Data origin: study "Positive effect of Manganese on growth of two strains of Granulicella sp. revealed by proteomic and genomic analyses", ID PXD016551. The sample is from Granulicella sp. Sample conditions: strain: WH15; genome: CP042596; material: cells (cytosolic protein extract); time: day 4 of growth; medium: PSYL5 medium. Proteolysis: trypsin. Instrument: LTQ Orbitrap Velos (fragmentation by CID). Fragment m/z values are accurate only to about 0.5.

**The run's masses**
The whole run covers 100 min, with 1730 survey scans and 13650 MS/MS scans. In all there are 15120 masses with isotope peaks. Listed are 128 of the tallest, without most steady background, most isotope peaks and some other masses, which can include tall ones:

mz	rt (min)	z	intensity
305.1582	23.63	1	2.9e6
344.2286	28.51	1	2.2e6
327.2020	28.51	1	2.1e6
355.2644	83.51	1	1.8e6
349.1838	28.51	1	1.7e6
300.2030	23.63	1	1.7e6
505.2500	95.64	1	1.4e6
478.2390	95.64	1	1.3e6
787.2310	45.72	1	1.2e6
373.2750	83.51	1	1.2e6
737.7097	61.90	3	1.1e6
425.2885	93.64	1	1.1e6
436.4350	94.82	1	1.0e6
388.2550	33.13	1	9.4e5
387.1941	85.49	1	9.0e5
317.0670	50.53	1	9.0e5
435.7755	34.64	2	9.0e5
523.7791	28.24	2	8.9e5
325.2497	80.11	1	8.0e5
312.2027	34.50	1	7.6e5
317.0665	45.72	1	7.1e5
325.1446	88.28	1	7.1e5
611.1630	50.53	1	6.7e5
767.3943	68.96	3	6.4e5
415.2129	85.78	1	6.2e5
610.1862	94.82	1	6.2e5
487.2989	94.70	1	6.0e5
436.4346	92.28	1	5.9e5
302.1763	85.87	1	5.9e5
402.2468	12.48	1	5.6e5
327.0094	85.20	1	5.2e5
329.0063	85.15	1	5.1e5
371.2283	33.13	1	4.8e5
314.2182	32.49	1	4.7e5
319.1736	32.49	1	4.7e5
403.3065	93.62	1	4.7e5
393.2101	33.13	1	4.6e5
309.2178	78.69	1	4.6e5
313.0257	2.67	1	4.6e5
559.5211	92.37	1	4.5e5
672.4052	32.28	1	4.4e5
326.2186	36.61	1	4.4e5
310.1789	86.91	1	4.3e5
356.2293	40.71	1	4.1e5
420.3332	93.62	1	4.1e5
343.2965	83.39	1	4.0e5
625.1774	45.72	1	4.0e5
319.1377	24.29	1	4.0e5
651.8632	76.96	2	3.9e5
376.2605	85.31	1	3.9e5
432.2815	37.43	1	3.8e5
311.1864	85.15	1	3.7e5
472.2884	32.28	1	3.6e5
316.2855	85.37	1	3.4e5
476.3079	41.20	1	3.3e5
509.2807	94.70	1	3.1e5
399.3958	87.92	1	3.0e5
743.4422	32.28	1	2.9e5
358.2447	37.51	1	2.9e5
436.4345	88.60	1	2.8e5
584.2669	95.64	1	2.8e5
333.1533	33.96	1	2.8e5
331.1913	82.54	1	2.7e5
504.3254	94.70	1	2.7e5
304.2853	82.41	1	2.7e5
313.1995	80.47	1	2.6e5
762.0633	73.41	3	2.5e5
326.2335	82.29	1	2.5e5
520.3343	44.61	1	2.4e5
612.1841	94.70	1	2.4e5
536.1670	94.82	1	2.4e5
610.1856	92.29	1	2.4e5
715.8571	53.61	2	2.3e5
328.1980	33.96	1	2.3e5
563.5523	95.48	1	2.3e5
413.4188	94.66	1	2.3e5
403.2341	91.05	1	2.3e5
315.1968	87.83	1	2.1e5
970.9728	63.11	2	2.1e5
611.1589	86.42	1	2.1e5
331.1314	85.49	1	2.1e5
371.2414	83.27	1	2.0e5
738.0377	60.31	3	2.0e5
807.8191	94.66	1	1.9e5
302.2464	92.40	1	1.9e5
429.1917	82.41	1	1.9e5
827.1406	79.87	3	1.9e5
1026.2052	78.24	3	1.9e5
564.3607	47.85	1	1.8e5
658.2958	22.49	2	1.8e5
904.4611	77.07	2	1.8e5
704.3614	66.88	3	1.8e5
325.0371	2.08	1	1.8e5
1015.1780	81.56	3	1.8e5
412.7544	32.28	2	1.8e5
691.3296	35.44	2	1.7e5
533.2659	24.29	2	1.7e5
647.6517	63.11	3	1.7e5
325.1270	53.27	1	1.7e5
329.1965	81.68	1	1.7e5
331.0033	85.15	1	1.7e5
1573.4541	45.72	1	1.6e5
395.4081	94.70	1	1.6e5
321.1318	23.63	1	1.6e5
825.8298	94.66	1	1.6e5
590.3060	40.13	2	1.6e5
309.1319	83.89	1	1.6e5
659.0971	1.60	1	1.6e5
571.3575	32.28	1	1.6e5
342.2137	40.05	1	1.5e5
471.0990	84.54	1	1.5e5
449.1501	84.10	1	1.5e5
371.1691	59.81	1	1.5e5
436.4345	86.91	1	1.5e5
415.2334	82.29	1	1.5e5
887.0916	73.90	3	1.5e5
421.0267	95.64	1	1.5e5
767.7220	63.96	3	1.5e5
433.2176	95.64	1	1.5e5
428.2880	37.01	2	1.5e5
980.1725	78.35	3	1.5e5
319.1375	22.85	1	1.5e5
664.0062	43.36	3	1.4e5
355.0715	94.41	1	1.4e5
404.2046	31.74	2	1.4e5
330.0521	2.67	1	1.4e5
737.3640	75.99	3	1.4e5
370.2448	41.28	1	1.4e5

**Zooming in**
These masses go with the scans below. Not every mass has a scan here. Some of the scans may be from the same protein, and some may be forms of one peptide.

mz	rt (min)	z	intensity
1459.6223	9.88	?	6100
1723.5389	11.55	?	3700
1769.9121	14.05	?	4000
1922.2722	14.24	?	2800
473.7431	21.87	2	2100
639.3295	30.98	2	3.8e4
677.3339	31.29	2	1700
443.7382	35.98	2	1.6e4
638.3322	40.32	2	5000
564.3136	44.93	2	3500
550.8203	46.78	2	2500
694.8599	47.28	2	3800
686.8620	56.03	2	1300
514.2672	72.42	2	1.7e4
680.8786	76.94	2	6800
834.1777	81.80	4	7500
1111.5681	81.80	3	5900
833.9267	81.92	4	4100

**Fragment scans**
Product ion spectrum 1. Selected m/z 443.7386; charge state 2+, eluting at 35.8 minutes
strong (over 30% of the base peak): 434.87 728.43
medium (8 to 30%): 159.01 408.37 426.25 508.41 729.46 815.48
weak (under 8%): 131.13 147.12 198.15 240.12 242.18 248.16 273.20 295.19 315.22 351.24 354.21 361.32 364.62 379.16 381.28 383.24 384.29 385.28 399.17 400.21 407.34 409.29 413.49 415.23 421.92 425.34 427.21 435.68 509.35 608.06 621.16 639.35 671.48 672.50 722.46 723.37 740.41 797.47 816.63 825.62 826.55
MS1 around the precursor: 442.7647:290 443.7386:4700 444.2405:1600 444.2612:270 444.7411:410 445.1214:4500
Identified fragments: 248.16 is y2, 361.32 is y3, 508.41 is y4, 671.48 is y5, 728.43 is y6, 815.48 is y7, 408.37 is y7(2+), 159.01 is b2, 379.16 is b4, 639.35 is b6, 740.41 is b7, 797.47 is y7-H2O, 198.15 is b3-H2O, 131.13 is a2, 351.24 is a4, 434.87 is parent-H2O(2+), 509.35 is y4 M+1, 729.46 is y6 M+1, 816.63 is y7 M+1
Proposed peptides: {"ASGYFLTK": "confident"}
Protein: Large ribosomal subunit protein bL20 (rplT, A0A7W8E5D6, Granulicella aggregans)

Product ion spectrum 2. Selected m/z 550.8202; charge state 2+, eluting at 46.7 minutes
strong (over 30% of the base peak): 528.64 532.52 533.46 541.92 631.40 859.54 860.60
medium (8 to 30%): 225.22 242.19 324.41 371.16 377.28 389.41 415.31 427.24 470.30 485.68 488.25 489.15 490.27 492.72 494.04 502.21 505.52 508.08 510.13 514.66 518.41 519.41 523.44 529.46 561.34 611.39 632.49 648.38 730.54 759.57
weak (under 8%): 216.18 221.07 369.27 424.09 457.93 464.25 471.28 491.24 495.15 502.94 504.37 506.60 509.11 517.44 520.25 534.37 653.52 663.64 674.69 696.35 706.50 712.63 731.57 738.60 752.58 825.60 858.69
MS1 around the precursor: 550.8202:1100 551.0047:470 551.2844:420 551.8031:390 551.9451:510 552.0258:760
Identified fragments: 389.41 is y3, 518.41 is y4, 631.40 is y5, 730.54 is y6, 859.54 is y7, 242.19 is b2, 371.16 is b3, 470.30 is b4, 825.60 is b7, 225.22 is b2-NH3, 541.92 is parent-H2O(2+), 471.28 is b4 M+1, 519.41 is y4 M+1, 632.49 is y5 M+1, 731.57 is y6 M+1, 860.60 is y7 M+1
Proposed peptides: {"LQEVIELTR": "confident"}
Protein: phosphoserine transaminase (GRAN_2551, A0A4V1L5G6, Granulicella sibirica)

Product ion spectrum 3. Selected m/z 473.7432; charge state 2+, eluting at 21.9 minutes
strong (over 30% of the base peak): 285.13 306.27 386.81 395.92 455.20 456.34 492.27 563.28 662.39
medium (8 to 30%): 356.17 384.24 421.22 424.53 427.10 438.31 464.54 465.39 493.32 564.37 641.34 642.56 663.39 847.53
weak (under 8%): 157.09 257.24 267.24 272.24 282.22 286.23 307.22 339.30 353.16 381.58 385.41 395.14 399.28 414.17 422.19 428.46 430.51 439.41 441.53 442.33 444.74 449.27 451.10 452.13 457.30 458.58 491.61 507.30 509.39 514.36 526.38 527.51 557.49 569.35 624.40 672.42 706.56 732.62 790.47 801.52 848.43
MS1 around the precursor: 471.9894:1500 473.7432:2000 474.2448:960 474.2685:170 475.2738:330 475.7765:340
Identified fragments: 306.27 is y2, 421.22 is y3, 492.27 is y4, 563.28 is y5, 662.39 is y6, 790.47 is y7, 395.92 is y7(2+), 847.53 is y8, 424.53 is y8(2+), 285.13 is b3, 384.24 is b4, 455.20 is b5, 526.38 is b6, 641.34 is b7, 267.24 is b3-H2O, 438.31 is b5-NH3, 509.39 is b6-NH3, 624.40 is b7-NH3, 257.24 is a3, 464.54 is parent-H2O(2+), 385.41 is b4 M+1, 422.19 is y3 M+1, 439.41 is b5-NH3 M+1, 493.32 is y4 M+1, 564.37 is y5 M+1, 663.39 is y6 M+1, 848.43 is y8 M+1
Proposed peptides: {"VGQVAADMR": "confident"}
Protein: Large ribosomal subunit protein uL6 (rplF, A0A4Q0SVQ7, Granulicella sibirica)

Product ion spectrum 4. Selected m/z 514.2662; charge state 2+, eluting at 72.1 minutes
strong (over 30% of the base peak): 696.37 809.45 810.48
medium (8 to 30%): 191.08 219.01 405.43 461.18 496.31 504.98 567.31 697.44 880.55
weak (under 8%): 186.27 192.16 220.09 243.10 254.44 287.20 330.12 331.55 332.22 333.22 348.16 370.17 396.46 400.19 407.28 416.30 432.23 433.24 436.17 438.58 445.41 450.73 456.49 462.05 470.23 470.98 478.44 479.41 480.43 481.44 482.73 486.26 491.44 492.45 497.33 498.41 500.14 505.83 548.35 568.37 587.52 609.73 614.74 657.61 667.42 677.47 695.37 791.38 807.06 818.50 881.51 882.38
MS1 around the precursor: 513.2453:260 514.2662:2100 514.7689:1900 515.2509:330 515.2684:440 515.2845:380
Identified fragments: 333.22 is y2, 480.43 is y3, 567.31 is y4, 696.37 is y5, 809.45 is y6, 405.43 is y6(2+), 880.55 is y7, 219.01 is b2, 332.22 is b3, 461.18 is b4, 548.35 is b5, 677.47 is b6-H2O, 191.08 is a2, 462.05 is b4 M+1, 568.37 is y4 M+1, 697.44 is y5 M+1, 810.48 is y6 M+1
Proposed peptides: {"FALESFWK": "confident"}
Protein: 5-methyltetrahydropteroyltriglutamate--homocysteine methyltransferase (metE, A0A7W7ZCC6, Granulicella aggregans)

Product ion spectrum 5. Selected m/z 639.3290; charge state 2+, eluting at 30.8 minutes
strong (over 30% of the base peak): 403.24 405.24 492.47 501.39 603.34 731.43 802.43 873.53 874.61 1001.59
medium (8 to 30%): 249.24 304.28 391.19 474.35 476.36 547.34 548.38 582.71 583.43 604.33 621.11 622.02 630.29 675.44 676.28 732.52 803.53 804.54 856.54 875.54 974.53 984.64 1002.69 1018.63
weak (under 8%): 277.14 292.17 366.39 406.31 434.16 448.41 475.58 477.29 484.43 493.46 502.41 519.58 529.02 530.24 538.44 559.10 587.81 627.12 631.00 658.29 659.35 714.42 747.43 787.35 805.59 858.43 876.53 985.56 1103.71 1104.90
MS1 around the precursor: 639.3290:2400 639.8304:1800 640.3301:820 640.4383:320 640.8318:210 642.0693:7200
Identified fragments: 304.28 is y2, 403.24 is y3, 474.35 is y4, 603.34 is y5, 731.43 is y6, 366.39 is y6(2+), 802.43 is y7, 873.53 is y8, 1001.59 is y9, 501.39 is y9(2+), 277.14 is b2, 405.24 is b3, 476.36 is b4, 547.34 is b5, 675.44 is b6, 974.53 is b9, 1103.71 is b10, 714.42 is y6-NH3, 856.54 is y8-NH3, 492.47 is y9-H2O(2+), 530.24 is b5-NH3, 658.29 is b6-NH3, 787.35 is b7-NH3, 858.43 is b8-NH3, 249.24 is a2, 448.41 is a4, 630.29 is parent-H2O(2+), 406.31 is b3 M+1, 477.29 is b4 M+1, 548.38 is b5 M+1, 604.33 is y5 M+1, 732.52 is y6 M+1, 803.53 is y7 M+1, 874.61 is y8 M+1, 1002.69 is y9 M+1, 1104.90 is b10 M+1
Proposed peptides: {"LYQAAQEAVER": "confident"}
Protein: Large ribosomal subunit protein bL20 (rplT, A0A7W8E5D6, Granulicella aggregans)

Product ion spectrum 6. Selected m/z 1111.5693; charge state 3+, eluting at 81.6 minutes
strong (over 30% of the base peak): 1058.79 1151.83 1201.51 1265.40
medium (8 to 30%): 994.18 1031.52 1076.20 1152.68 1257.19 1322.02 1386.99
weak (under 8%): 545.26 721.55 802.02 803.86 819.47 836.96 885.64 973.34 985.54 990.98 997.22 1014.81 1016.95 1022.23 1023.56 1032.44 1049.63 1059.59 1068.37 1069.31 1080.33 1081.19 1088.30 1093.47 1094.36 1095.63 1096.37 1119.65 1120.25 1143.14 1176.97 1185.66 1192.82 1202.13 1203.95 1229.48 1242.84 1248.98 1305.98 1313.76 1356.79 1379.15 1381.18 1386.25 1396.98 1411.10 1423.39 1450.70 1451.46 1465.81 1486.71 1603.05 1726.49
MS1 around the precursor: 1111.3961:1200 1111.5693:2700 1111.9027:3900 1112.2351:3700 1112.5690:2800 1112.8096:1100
Identified fragments: 819.47 is y7, 1185.66 is y11, 836.96 is y16(2+), 994.18 is y19(2+), 1058.79 is y20(2+), 1151.83 is y22(2+), 1201.51 is y23(2+), 1265.40 is y24(2+), 1322.02 is y25(2+), 1386.25 is y26(2+), 1450.70 is y27(2+), 1031.52 is b9, 1032.44 is b9 M+1
Proposed peptides: {"TFIAEELQVSVENVTAFVLGGHGDTM[Oxidation]VPLSR": "fairly confident"}
Protein: a variant or close relative of Malate dehydrogenase (mdh, A0A7W7ZG11, Granulicella aggregans)

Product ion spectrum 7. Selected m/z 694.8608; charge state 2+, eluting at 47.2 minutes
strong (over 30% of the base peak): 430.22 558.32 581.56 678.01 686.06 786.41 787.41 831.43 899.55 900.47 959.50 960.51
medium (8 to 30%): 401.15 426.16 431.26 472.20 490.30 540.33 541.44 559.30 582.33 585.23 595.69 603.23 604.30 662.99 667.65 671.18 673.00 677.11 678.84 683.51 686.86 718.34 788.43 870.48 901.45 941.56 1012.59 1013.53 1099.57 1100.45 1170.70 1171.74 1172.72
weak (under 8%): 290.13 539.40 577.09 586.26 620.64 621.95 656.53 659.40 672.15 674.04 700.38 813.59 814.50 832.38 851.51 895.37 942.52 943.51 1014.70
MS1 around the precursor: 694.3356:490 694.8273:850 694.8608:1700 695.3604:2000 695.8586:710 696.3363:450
Identified fragments: 430.22 is y4, 558.32 is y5, 786.41 is y7, 899.55 is y8, 1012.59 is y9, 1099.57 is y10, 1170.70 is y11, 659.40 is y12(2+), 290.13 is b3, 490.30 is b5, 603.23 is b6, 718.34 is b7, 831.43 is b8, 959.50 is b9, 540.33 is y5-H2O, 472.20 is b5-H2O, 585.23 is b6-H2O, 700.38 is b7-H2O, 941.56 is b9-H2O, 686.06 is parent-H2O(2+), 431.26 is y4 M+1, 559.30 is y5 M+1, 586.26 is b6-H2O M+1, 604.30 is b6 M+1, 787.41 is y7 M+1, 832.38 is b8 M+1, 900.47 is y8 M+1, 960.51 is b9 M+1, 1013.53 is y9 M+1, 1100.45 is y10 M+1, 1171.74 is y11 M+1
Proposed peptides: {"AM[Oxidation]ASLIDLQPGEK": "confident"}
Protein: DNA gyrase subunit A (gyrA, A0A7W7ZEH7, Granulicella aggregans)

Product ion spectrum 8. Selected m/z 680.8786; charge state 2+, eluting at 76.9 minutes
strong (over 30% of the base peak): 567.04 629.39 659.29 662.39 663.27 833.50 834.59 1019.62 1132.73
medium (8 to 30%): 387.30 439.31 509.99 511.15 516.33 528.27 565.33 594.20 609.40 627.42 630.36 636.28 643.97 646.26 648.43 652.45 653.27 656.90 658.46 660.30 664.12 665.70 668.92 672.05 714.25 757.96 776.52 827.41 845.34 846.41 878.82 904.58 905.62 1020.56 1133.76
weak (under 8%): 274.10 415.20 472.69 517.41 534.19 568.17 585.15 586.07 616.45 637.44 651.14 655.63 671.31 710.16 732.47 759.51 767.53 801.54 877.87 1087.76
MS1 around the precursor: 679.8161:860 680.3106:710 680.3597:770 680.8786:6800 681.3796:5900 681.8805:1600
Identified fragments: 274.10 is y2, 387.30 is y3, 516.33 is y4, 629.39 is y5, 776.52 is y6, 833.50 is y7, 904.58 is y8, 1019.62 is y9, 1132.73 is y10, 567.04 is y10(2+), 616.45 is y11(2+), 528.27 is b5, 732.47 is b7, 845.34 is b8, 1087.76 is b10, 759.51 is y6-NH3, 439.31 is b4-H2O, 827.41 is b8-H2O, 672.05 is parent-H2O(2+), 517.41 is y4 M+1, 630.36 is y5 M+1, 834.59 is y7 M+1, 1020.56 is y9 M+1, 1133.76 is y10 M+1
Proposed peptides: {"EVIDAGFLELVR": "confident"}
Protein: Glucoamylase (HDF16_003975, A0A7W8E530, Granulicella aggregans)

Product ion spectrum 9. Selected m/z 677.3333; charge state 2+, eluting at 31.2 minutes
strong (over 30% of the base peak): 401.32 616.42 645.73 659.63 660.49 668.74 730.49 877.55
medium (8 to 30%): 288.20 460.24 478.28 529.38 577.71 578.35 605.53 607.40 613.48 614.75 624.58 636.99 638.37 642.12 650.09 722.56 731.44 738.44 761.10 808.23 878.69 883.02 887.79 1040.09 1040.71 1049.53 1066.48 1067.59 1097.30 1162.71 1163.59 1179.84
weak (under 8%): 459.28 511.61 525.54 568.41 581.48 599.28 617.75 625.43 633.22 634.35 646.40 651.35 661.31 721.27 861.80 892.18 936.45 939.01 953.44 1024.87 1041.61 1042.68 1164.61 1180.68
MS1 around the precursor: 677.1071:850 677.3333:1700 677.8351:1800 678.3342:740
Identified fragments: 288.20 is y2, 401.32 is y3, 529.38 is y4, 616.42 is y5, 730.49 is y6, 877.55 is y7, 1040.71 is y8, 613.48 is y10(2+), 642.12 is y11(2+), 738.44 is b7, 953.44 is b9, 1066.48 is b10, 459.28 is b5-H2O, 460.24 is b5-NH3, 721.27 is b7-NH3, 936.45 is b9-NH3, 1049.53 is b10-NH3, 668.74 is parent-H2O(2+), 731.44 is y6 M+1, 878.69 is y7 M+1, 1041.61 is y8 M+1
Proposed peptides: {"AGANYM[Oxidation]NSQLIR": "confident"}
Protein: Branched-chain-amino-acid aminotransferase (ilvE, A0A7W7ZEU3, Granulicella aggregans)

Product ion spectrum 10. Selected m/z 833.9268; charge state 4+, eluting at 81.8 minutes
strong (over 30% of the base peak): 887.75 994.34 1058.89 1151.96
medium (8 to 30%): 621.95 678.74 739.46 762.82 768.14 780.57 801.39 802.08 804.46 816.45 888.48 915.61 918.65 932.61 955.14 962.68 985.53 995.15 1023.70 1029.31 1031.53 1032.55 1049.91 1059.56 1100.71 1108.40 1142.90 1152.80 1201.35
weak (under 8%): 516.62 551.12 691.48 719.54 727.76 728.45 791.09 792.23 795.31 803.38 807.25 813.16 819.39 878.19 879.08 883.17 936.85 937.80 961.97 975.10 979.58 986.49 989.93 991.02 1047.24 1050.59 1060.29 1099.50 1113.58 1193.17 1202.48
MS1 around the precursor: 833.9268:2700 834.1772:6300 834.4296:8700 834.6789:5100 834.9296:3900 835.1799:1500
The same neutral mass as scan 6, in a different charge state and at about the same time. Recurring here: scan 6's b9, y7, y19(2+), y20(2+), y22(2+) and y23(2+).
Identified fragments: 819.39 is y7, 621.95 is y12(2+), 887.75 is y17(2+), 994.34 is y19(2+), 1058.89 is y20(2+), 1108.40 is y21(2+), 1151.96 is y22(2+), 1201.35 is y23(2+), 691.48 is b6, 804.46 is b7, 932.61 is b8, 1031.53 is b9, 1032.55 is b9 M+1
Proposed peptides: {"TFIAEELQVSVENVTAFVLGGHGDTM[Oxidation]VPLSR": "fairly confident"}
Protein: a variant or close relative of Malate dehydrogenase (mdh, A0A7W7ZG11, Granulicella aggregans)

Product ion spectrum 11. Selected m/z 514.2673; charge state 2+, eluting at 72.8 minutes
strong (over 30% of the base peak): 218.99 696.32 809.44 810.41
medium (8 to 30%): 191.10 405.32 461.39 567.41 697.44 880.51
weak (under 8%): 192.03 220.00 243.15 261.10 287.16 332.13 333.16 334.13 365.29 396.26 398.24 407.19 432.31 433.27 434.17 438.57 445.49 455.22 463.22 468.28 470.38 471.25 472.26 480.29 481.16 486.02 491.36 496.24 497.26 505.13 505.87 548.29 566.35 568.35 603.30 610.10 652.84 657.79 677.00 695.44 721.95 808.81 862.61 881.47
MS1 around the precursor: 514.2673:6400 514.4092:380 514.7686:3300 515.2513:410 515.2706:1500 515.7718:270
The same precursor as scan 4. Recurring here: scan 4's b3, b4, y3, y4, y5, y6, y6(2+) and y7.
Identified fragments: 480.29 is y3, 567.41 is y4, 696.32 is y5, 809.44 is y6, 405.32 is y6(2+), 880.51 is y7, 218.99 is b2, 332.13 is b3, 461.39 is b4, 695.44 is b6, 191.10 is a2, 481.16 is y3 M+1, 568.35 is y4 M+1, 697.44 is y5 M+1, 810.41 is y6 M+1
Proposed peptides: {"FALESFWK": "confident"}
Protein: 5-methyltetrahydropteroyltriglutamate--homocysteine methyltransferase (metE, A0A7W7ZCC6, Granulicella aggregans)

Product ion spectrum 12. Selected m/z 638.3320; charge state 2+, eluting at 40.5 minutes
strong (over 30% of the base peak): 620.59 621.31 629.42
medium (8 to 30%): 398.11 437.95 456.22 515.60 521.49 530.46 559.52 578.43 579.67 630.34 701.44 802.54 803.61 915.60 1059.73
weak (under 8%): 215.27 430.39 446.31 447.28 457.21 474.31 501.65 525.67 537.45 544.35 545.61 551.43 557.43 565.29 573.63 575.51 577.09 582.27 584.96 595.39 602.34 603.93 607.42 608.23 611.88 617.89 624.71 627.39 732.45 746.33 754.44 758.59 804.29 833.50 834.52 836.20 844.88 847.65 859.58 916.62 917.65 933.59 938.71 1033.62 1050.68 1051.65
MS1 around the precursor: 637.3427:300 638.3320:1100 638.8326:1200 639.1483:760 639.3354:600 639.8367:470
Identified fragments: 430.39 is y4, 701.44 is y7, 802.54 is y8, 915.60 is y9, 1059.73 is y11, 530.46 is y11(2+), 474.31 is b5, 575.51 is b6, 627.39 is y6-NH3, 521.49 is y11-H2O(2+), 456.22 is b5-H2O, 557.43 is b6-H2O, 446.31 is a5, 629.42 is parent-H2O(2+), 803.61 is y8 M+1, 916.62 is y9 M+1
Proposed peptides: {"SEGSLTGDVIAAR": "confident"}
Protein: Cytoskeletal protein CcmA (Bactofilin family) (HDF16_003253, A0A7W7ZEQ6, Granulicella aggregans)

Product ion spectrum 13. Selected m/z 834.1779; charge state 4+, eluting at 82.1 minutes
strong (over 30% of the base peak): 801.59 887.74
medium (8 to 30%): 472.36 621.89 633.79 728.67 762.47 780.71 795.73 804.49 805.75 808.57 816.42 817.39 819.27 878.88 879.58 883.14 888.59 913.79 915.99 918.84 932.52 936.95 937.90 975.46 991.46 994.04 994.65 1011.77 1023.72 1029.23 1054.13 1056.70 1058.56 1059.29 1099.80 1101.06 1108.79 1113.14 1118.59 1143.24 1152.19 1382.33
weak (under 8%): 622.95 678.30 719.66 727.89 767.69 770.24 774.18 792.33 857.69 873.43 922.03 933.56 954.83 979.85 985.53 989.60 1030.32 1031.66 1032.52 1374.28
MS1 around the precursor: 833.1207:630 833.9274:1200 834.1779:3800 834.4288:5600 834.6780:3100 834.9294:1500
Identified fragments: 472.36 is y4, 819.27 is y7, 991.46 is y9, 621.89 is y12(2+), 678.30 is y13(2+), 727.89 is y14(2+), 801.59 is y15(2+), 887.74 is y17(2+), 936.95 is y18(2+), 994.04 is y19(2+), 1058.56 is y20(2+), 804.49 is b7, 932.52 is b8, 1031.66 is b9, 1118.59 is b10, 989.60 is b18(2+)
Proposed peptides: {"TFIAEELQVSVENVTAFVLGGHGDTM[Oxidation]VPLSR at M+1": "fairly confident"}
Protein: a variant or close relative of Malate dehydrogenase (mdh, A0A7W7ZG11, Granulicella aggregans)

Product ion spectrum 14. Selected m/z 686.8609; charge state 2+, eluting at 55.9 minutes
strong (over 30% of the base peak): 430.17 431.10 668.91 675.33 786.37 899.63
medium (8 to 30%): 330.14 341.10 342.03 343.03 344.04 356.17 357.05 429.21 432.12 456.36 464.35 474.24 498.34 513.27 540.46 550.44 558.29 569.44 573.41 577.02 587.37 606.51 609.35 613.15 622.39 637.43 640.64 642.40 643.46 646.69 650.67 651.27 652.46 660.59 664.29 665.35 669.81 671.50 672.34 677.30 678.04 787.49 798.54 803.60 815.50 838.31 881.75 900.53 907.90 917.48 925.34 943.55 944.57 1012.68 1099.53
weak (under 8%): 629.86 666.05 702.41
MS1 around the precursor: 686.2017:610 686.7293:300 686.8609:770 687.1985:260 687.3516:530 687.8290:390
Compared with scan 7, the neutral mass is about 16.00 Da lighter. The peaks in common include scan 7's y4, y5, y7, y8, y9 and y10. Moved by the same mass: that scan's b5 to 474.24, b6 to 587.37, b7 to 702.41, b8 to 815.50, b9 to 943.55.
Identified fragments: 430.17 is y4, 558.29 is y5, 671.50 is y6, 786.37 is y7, 899.63 is y8, 1012.68 is y9, 1099.53 is y10, 550.44 is y10(2+), 474.24 is b5, 587.37 is b6, 702.41 is b7, 815.50 is b8, 943.55 is b9, 343.03 is b4-H2O, 456.36 is b5-H2O, 678.04 is parent-H2O(2+), 787.49 is y7 M+1, 900.53 is y8 M+1, 944.57 is b9 M+1
Proposed peptides: {"AMASLIDLQPGEK": "confident"}
Protein: DNA gyrase subunit A (gyrA, A0A7W7ZEH7, Granulicella aggregans)

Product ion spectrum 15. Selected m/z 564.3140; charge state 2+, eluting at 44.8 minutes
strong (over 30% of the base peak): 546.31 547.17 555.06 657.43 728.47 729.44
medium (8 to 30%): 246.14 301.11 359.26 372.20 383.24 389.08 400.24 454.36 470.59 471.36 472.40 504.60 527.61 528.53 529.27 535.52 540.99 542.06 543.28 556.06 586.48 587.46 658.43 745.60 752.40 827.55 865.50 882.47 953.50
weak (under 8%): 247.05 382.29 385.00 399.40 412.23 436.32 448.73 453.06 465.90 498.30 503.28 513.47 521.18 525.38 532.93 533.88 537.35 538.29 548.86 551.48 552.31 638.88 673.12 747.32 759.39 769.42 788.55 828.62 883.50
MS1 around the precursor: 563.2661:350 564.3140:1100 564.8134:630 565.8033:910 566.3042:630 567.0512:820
Identified fragments: 246.14 is y2, 359.26 is y3, 586.48 is y5, 657.43 is y6, 728.47 is y7, 827.55 is y8, 301.11 is b3, 400.24 is b4, 471.36 is b5, 769.42 is b8, 882.47 is b9, 953.50 is b10, 454.36 is y4-H2O, 382.29 is b4-H2O, 383.24 is b4-NH3, 752.40 is b8-NH3, 865.50 is b9-NH3, 372.20 is a4, 555.06 is parent-H2O(2+), 658.43 is y6 M+1, 729.44 is y7 M+1, 828.62 is y8 M+1, 883.50 is b9 M+1
Proposed peptides: {"N[Deamidated]GQVAANILAR": "fairly confident", "NGQ[Deamidated]VAANILAR": "doubtful"}
Protein: a variant or close relative of Cytoskeletal protein CcmA (Bactofilin family) (HDF16_003253, A0A7W7ZEQ6, Granulicella aggregans)

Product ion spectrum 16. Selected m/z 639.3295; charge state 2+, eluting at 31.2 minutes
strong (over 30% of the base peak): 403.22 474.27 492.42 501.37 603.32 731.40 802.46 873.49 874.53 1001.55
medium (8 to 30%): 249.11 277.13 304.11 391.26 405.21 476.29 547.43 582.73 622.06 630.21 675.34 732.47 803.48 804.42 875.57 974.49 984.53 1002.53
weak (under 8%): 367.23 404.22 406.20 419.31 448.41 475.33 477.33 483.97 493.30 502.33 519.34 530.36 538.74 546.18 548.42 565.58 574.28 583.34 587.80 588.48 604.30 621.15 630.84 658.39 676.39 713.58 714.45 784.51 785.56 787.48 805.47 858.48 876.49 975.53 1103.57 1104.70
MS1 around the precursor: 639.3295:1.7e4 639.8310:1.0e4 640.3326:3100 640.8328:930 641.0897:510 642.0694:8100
Same precursor as scan 5 and at about the same time. Shared peaks include that scan's y3, y4, y5, y6, y7, y8, y9 and y9(2+).
Identified fragments: 304.11 is y2, 403.22 is y3, 474.27 is y4, 603.32 is y5, 731.40 is y6, 802.46 is y7, 873.49 is y8, 1001.55 is y9, 501.37 is y9(2+), 582.73 is y10(2+), 277.13 is b2, 405.21 is b3, 476.29 is b4, 547.43 is b5, 675.34 is b6, 804.42 is b7, 974.49 is b9, 1103.57 is b10, 714.45 is y6-NH3, 784.51 is y7-H2O, 984.53 is y9-NH3, 492.42 is y9-H2O(2+), 530.36 is b5-NH3, 658.39 is b6-NH3, 858.48 is b8-NH3, 249.11 is a2, 448.41 is a4, 519.34 is a5, 630.21 is parent-H2O(2+), 404.22 is y3 M+1, 406.20 is b3 M+1, 475.33 is y4 M+1, 477.33 is b4 M+1, 548.42 is b5 M+1, 604.30 is y5 M+1, 676.39 is b6 M+1, 732.47 is y6 M+1, 803.48 is y7 M+1, 805.47 is b7 M+1, 874.53 is y8 M+1, 975.53 is b9 M+1, 1002.53 is y9 M+1, 1104.70 is b10 M+1
Proposed peptides: {"LYQAAQEAVER": "confident"}
Protein: Large ribosomal subunit protein bL20 (rplT, A0A7W8E5D6, Granulicella aggregans)

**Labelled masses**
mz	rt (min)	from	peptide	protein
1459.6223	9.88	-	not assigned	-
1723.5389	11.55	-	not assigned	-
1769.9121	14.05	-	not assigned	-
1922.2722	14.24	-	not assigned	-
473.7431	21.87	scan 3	VGQVAADMR	rplF
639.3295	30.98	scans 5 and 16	LYQAAQEAVER	rplT
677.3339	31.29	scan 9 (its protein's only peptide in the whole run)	AGANYM[Oxidation]NSQLIR	ilvE (rests on one peptide)
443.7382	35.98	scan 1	ASGYFLTK	rplT
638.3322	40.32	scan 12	SEGSLTGDVIAAR	Cytoskeletal protein CcmA (Bactofilin family) (A0A7W7ZEQ6)
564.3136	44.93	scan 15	N[Deamidated]GQVAANILAR (site uncertain)	a variant or close relative of Cytoskeletal protein CcmA (Bactofilin family) (A0A7W7ZEQ6)
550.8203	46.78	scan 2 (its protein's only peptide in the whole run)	LQEVIELTR	phosphoserine transaminase (A0A4V1L5G6) (rests on one peptide)
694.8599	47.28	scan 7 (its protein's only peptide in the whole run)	AM[Oxidation]ASLIDLQPGEK	gyrA (rests on one peptide)
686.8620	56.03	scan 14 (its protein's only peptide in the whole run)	AMASLIDLQPGEK	gyrA (rests on one peptide)
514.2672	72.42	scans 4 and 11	FALESFWK	metE
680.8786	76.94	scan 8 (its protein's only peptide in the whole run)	EVIDAGFLELVR	Glucoamylase (A0A7W8E530) (rests on one peptide)
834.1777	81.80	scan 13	TFIAEELQVSVENVTAFVLGGHGDTM[Oxidation]VPLSR at M+1	a variant or close relative of mdh
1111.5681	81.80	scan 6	TFIAEELQVSVENVTAFVLGGHGDTM[Oxidation]VPLSR	a variant or close relative of mdh
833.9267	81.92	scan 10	TFIAEELQVSVENVTAFVLGGHGDTM[Oxidation]VPLSR	a variant or close relative of mdh

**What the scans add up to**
- Scans 1, 5 and 16: 2 peptides of Large ribosomal subunit protein bL20 (rplT, A0A7W8E5D6, Granulicella aggregans). These scans cover residues 21-28 and 31-41 of its 129 residues.
- Scans 12 and 15: 2 peptides of Cytoskeletal protein CcmA (Bactofilin family) (HDF16_003253, A0A7W7ZEQ6, Granulicella aggregans) or of its close relatives.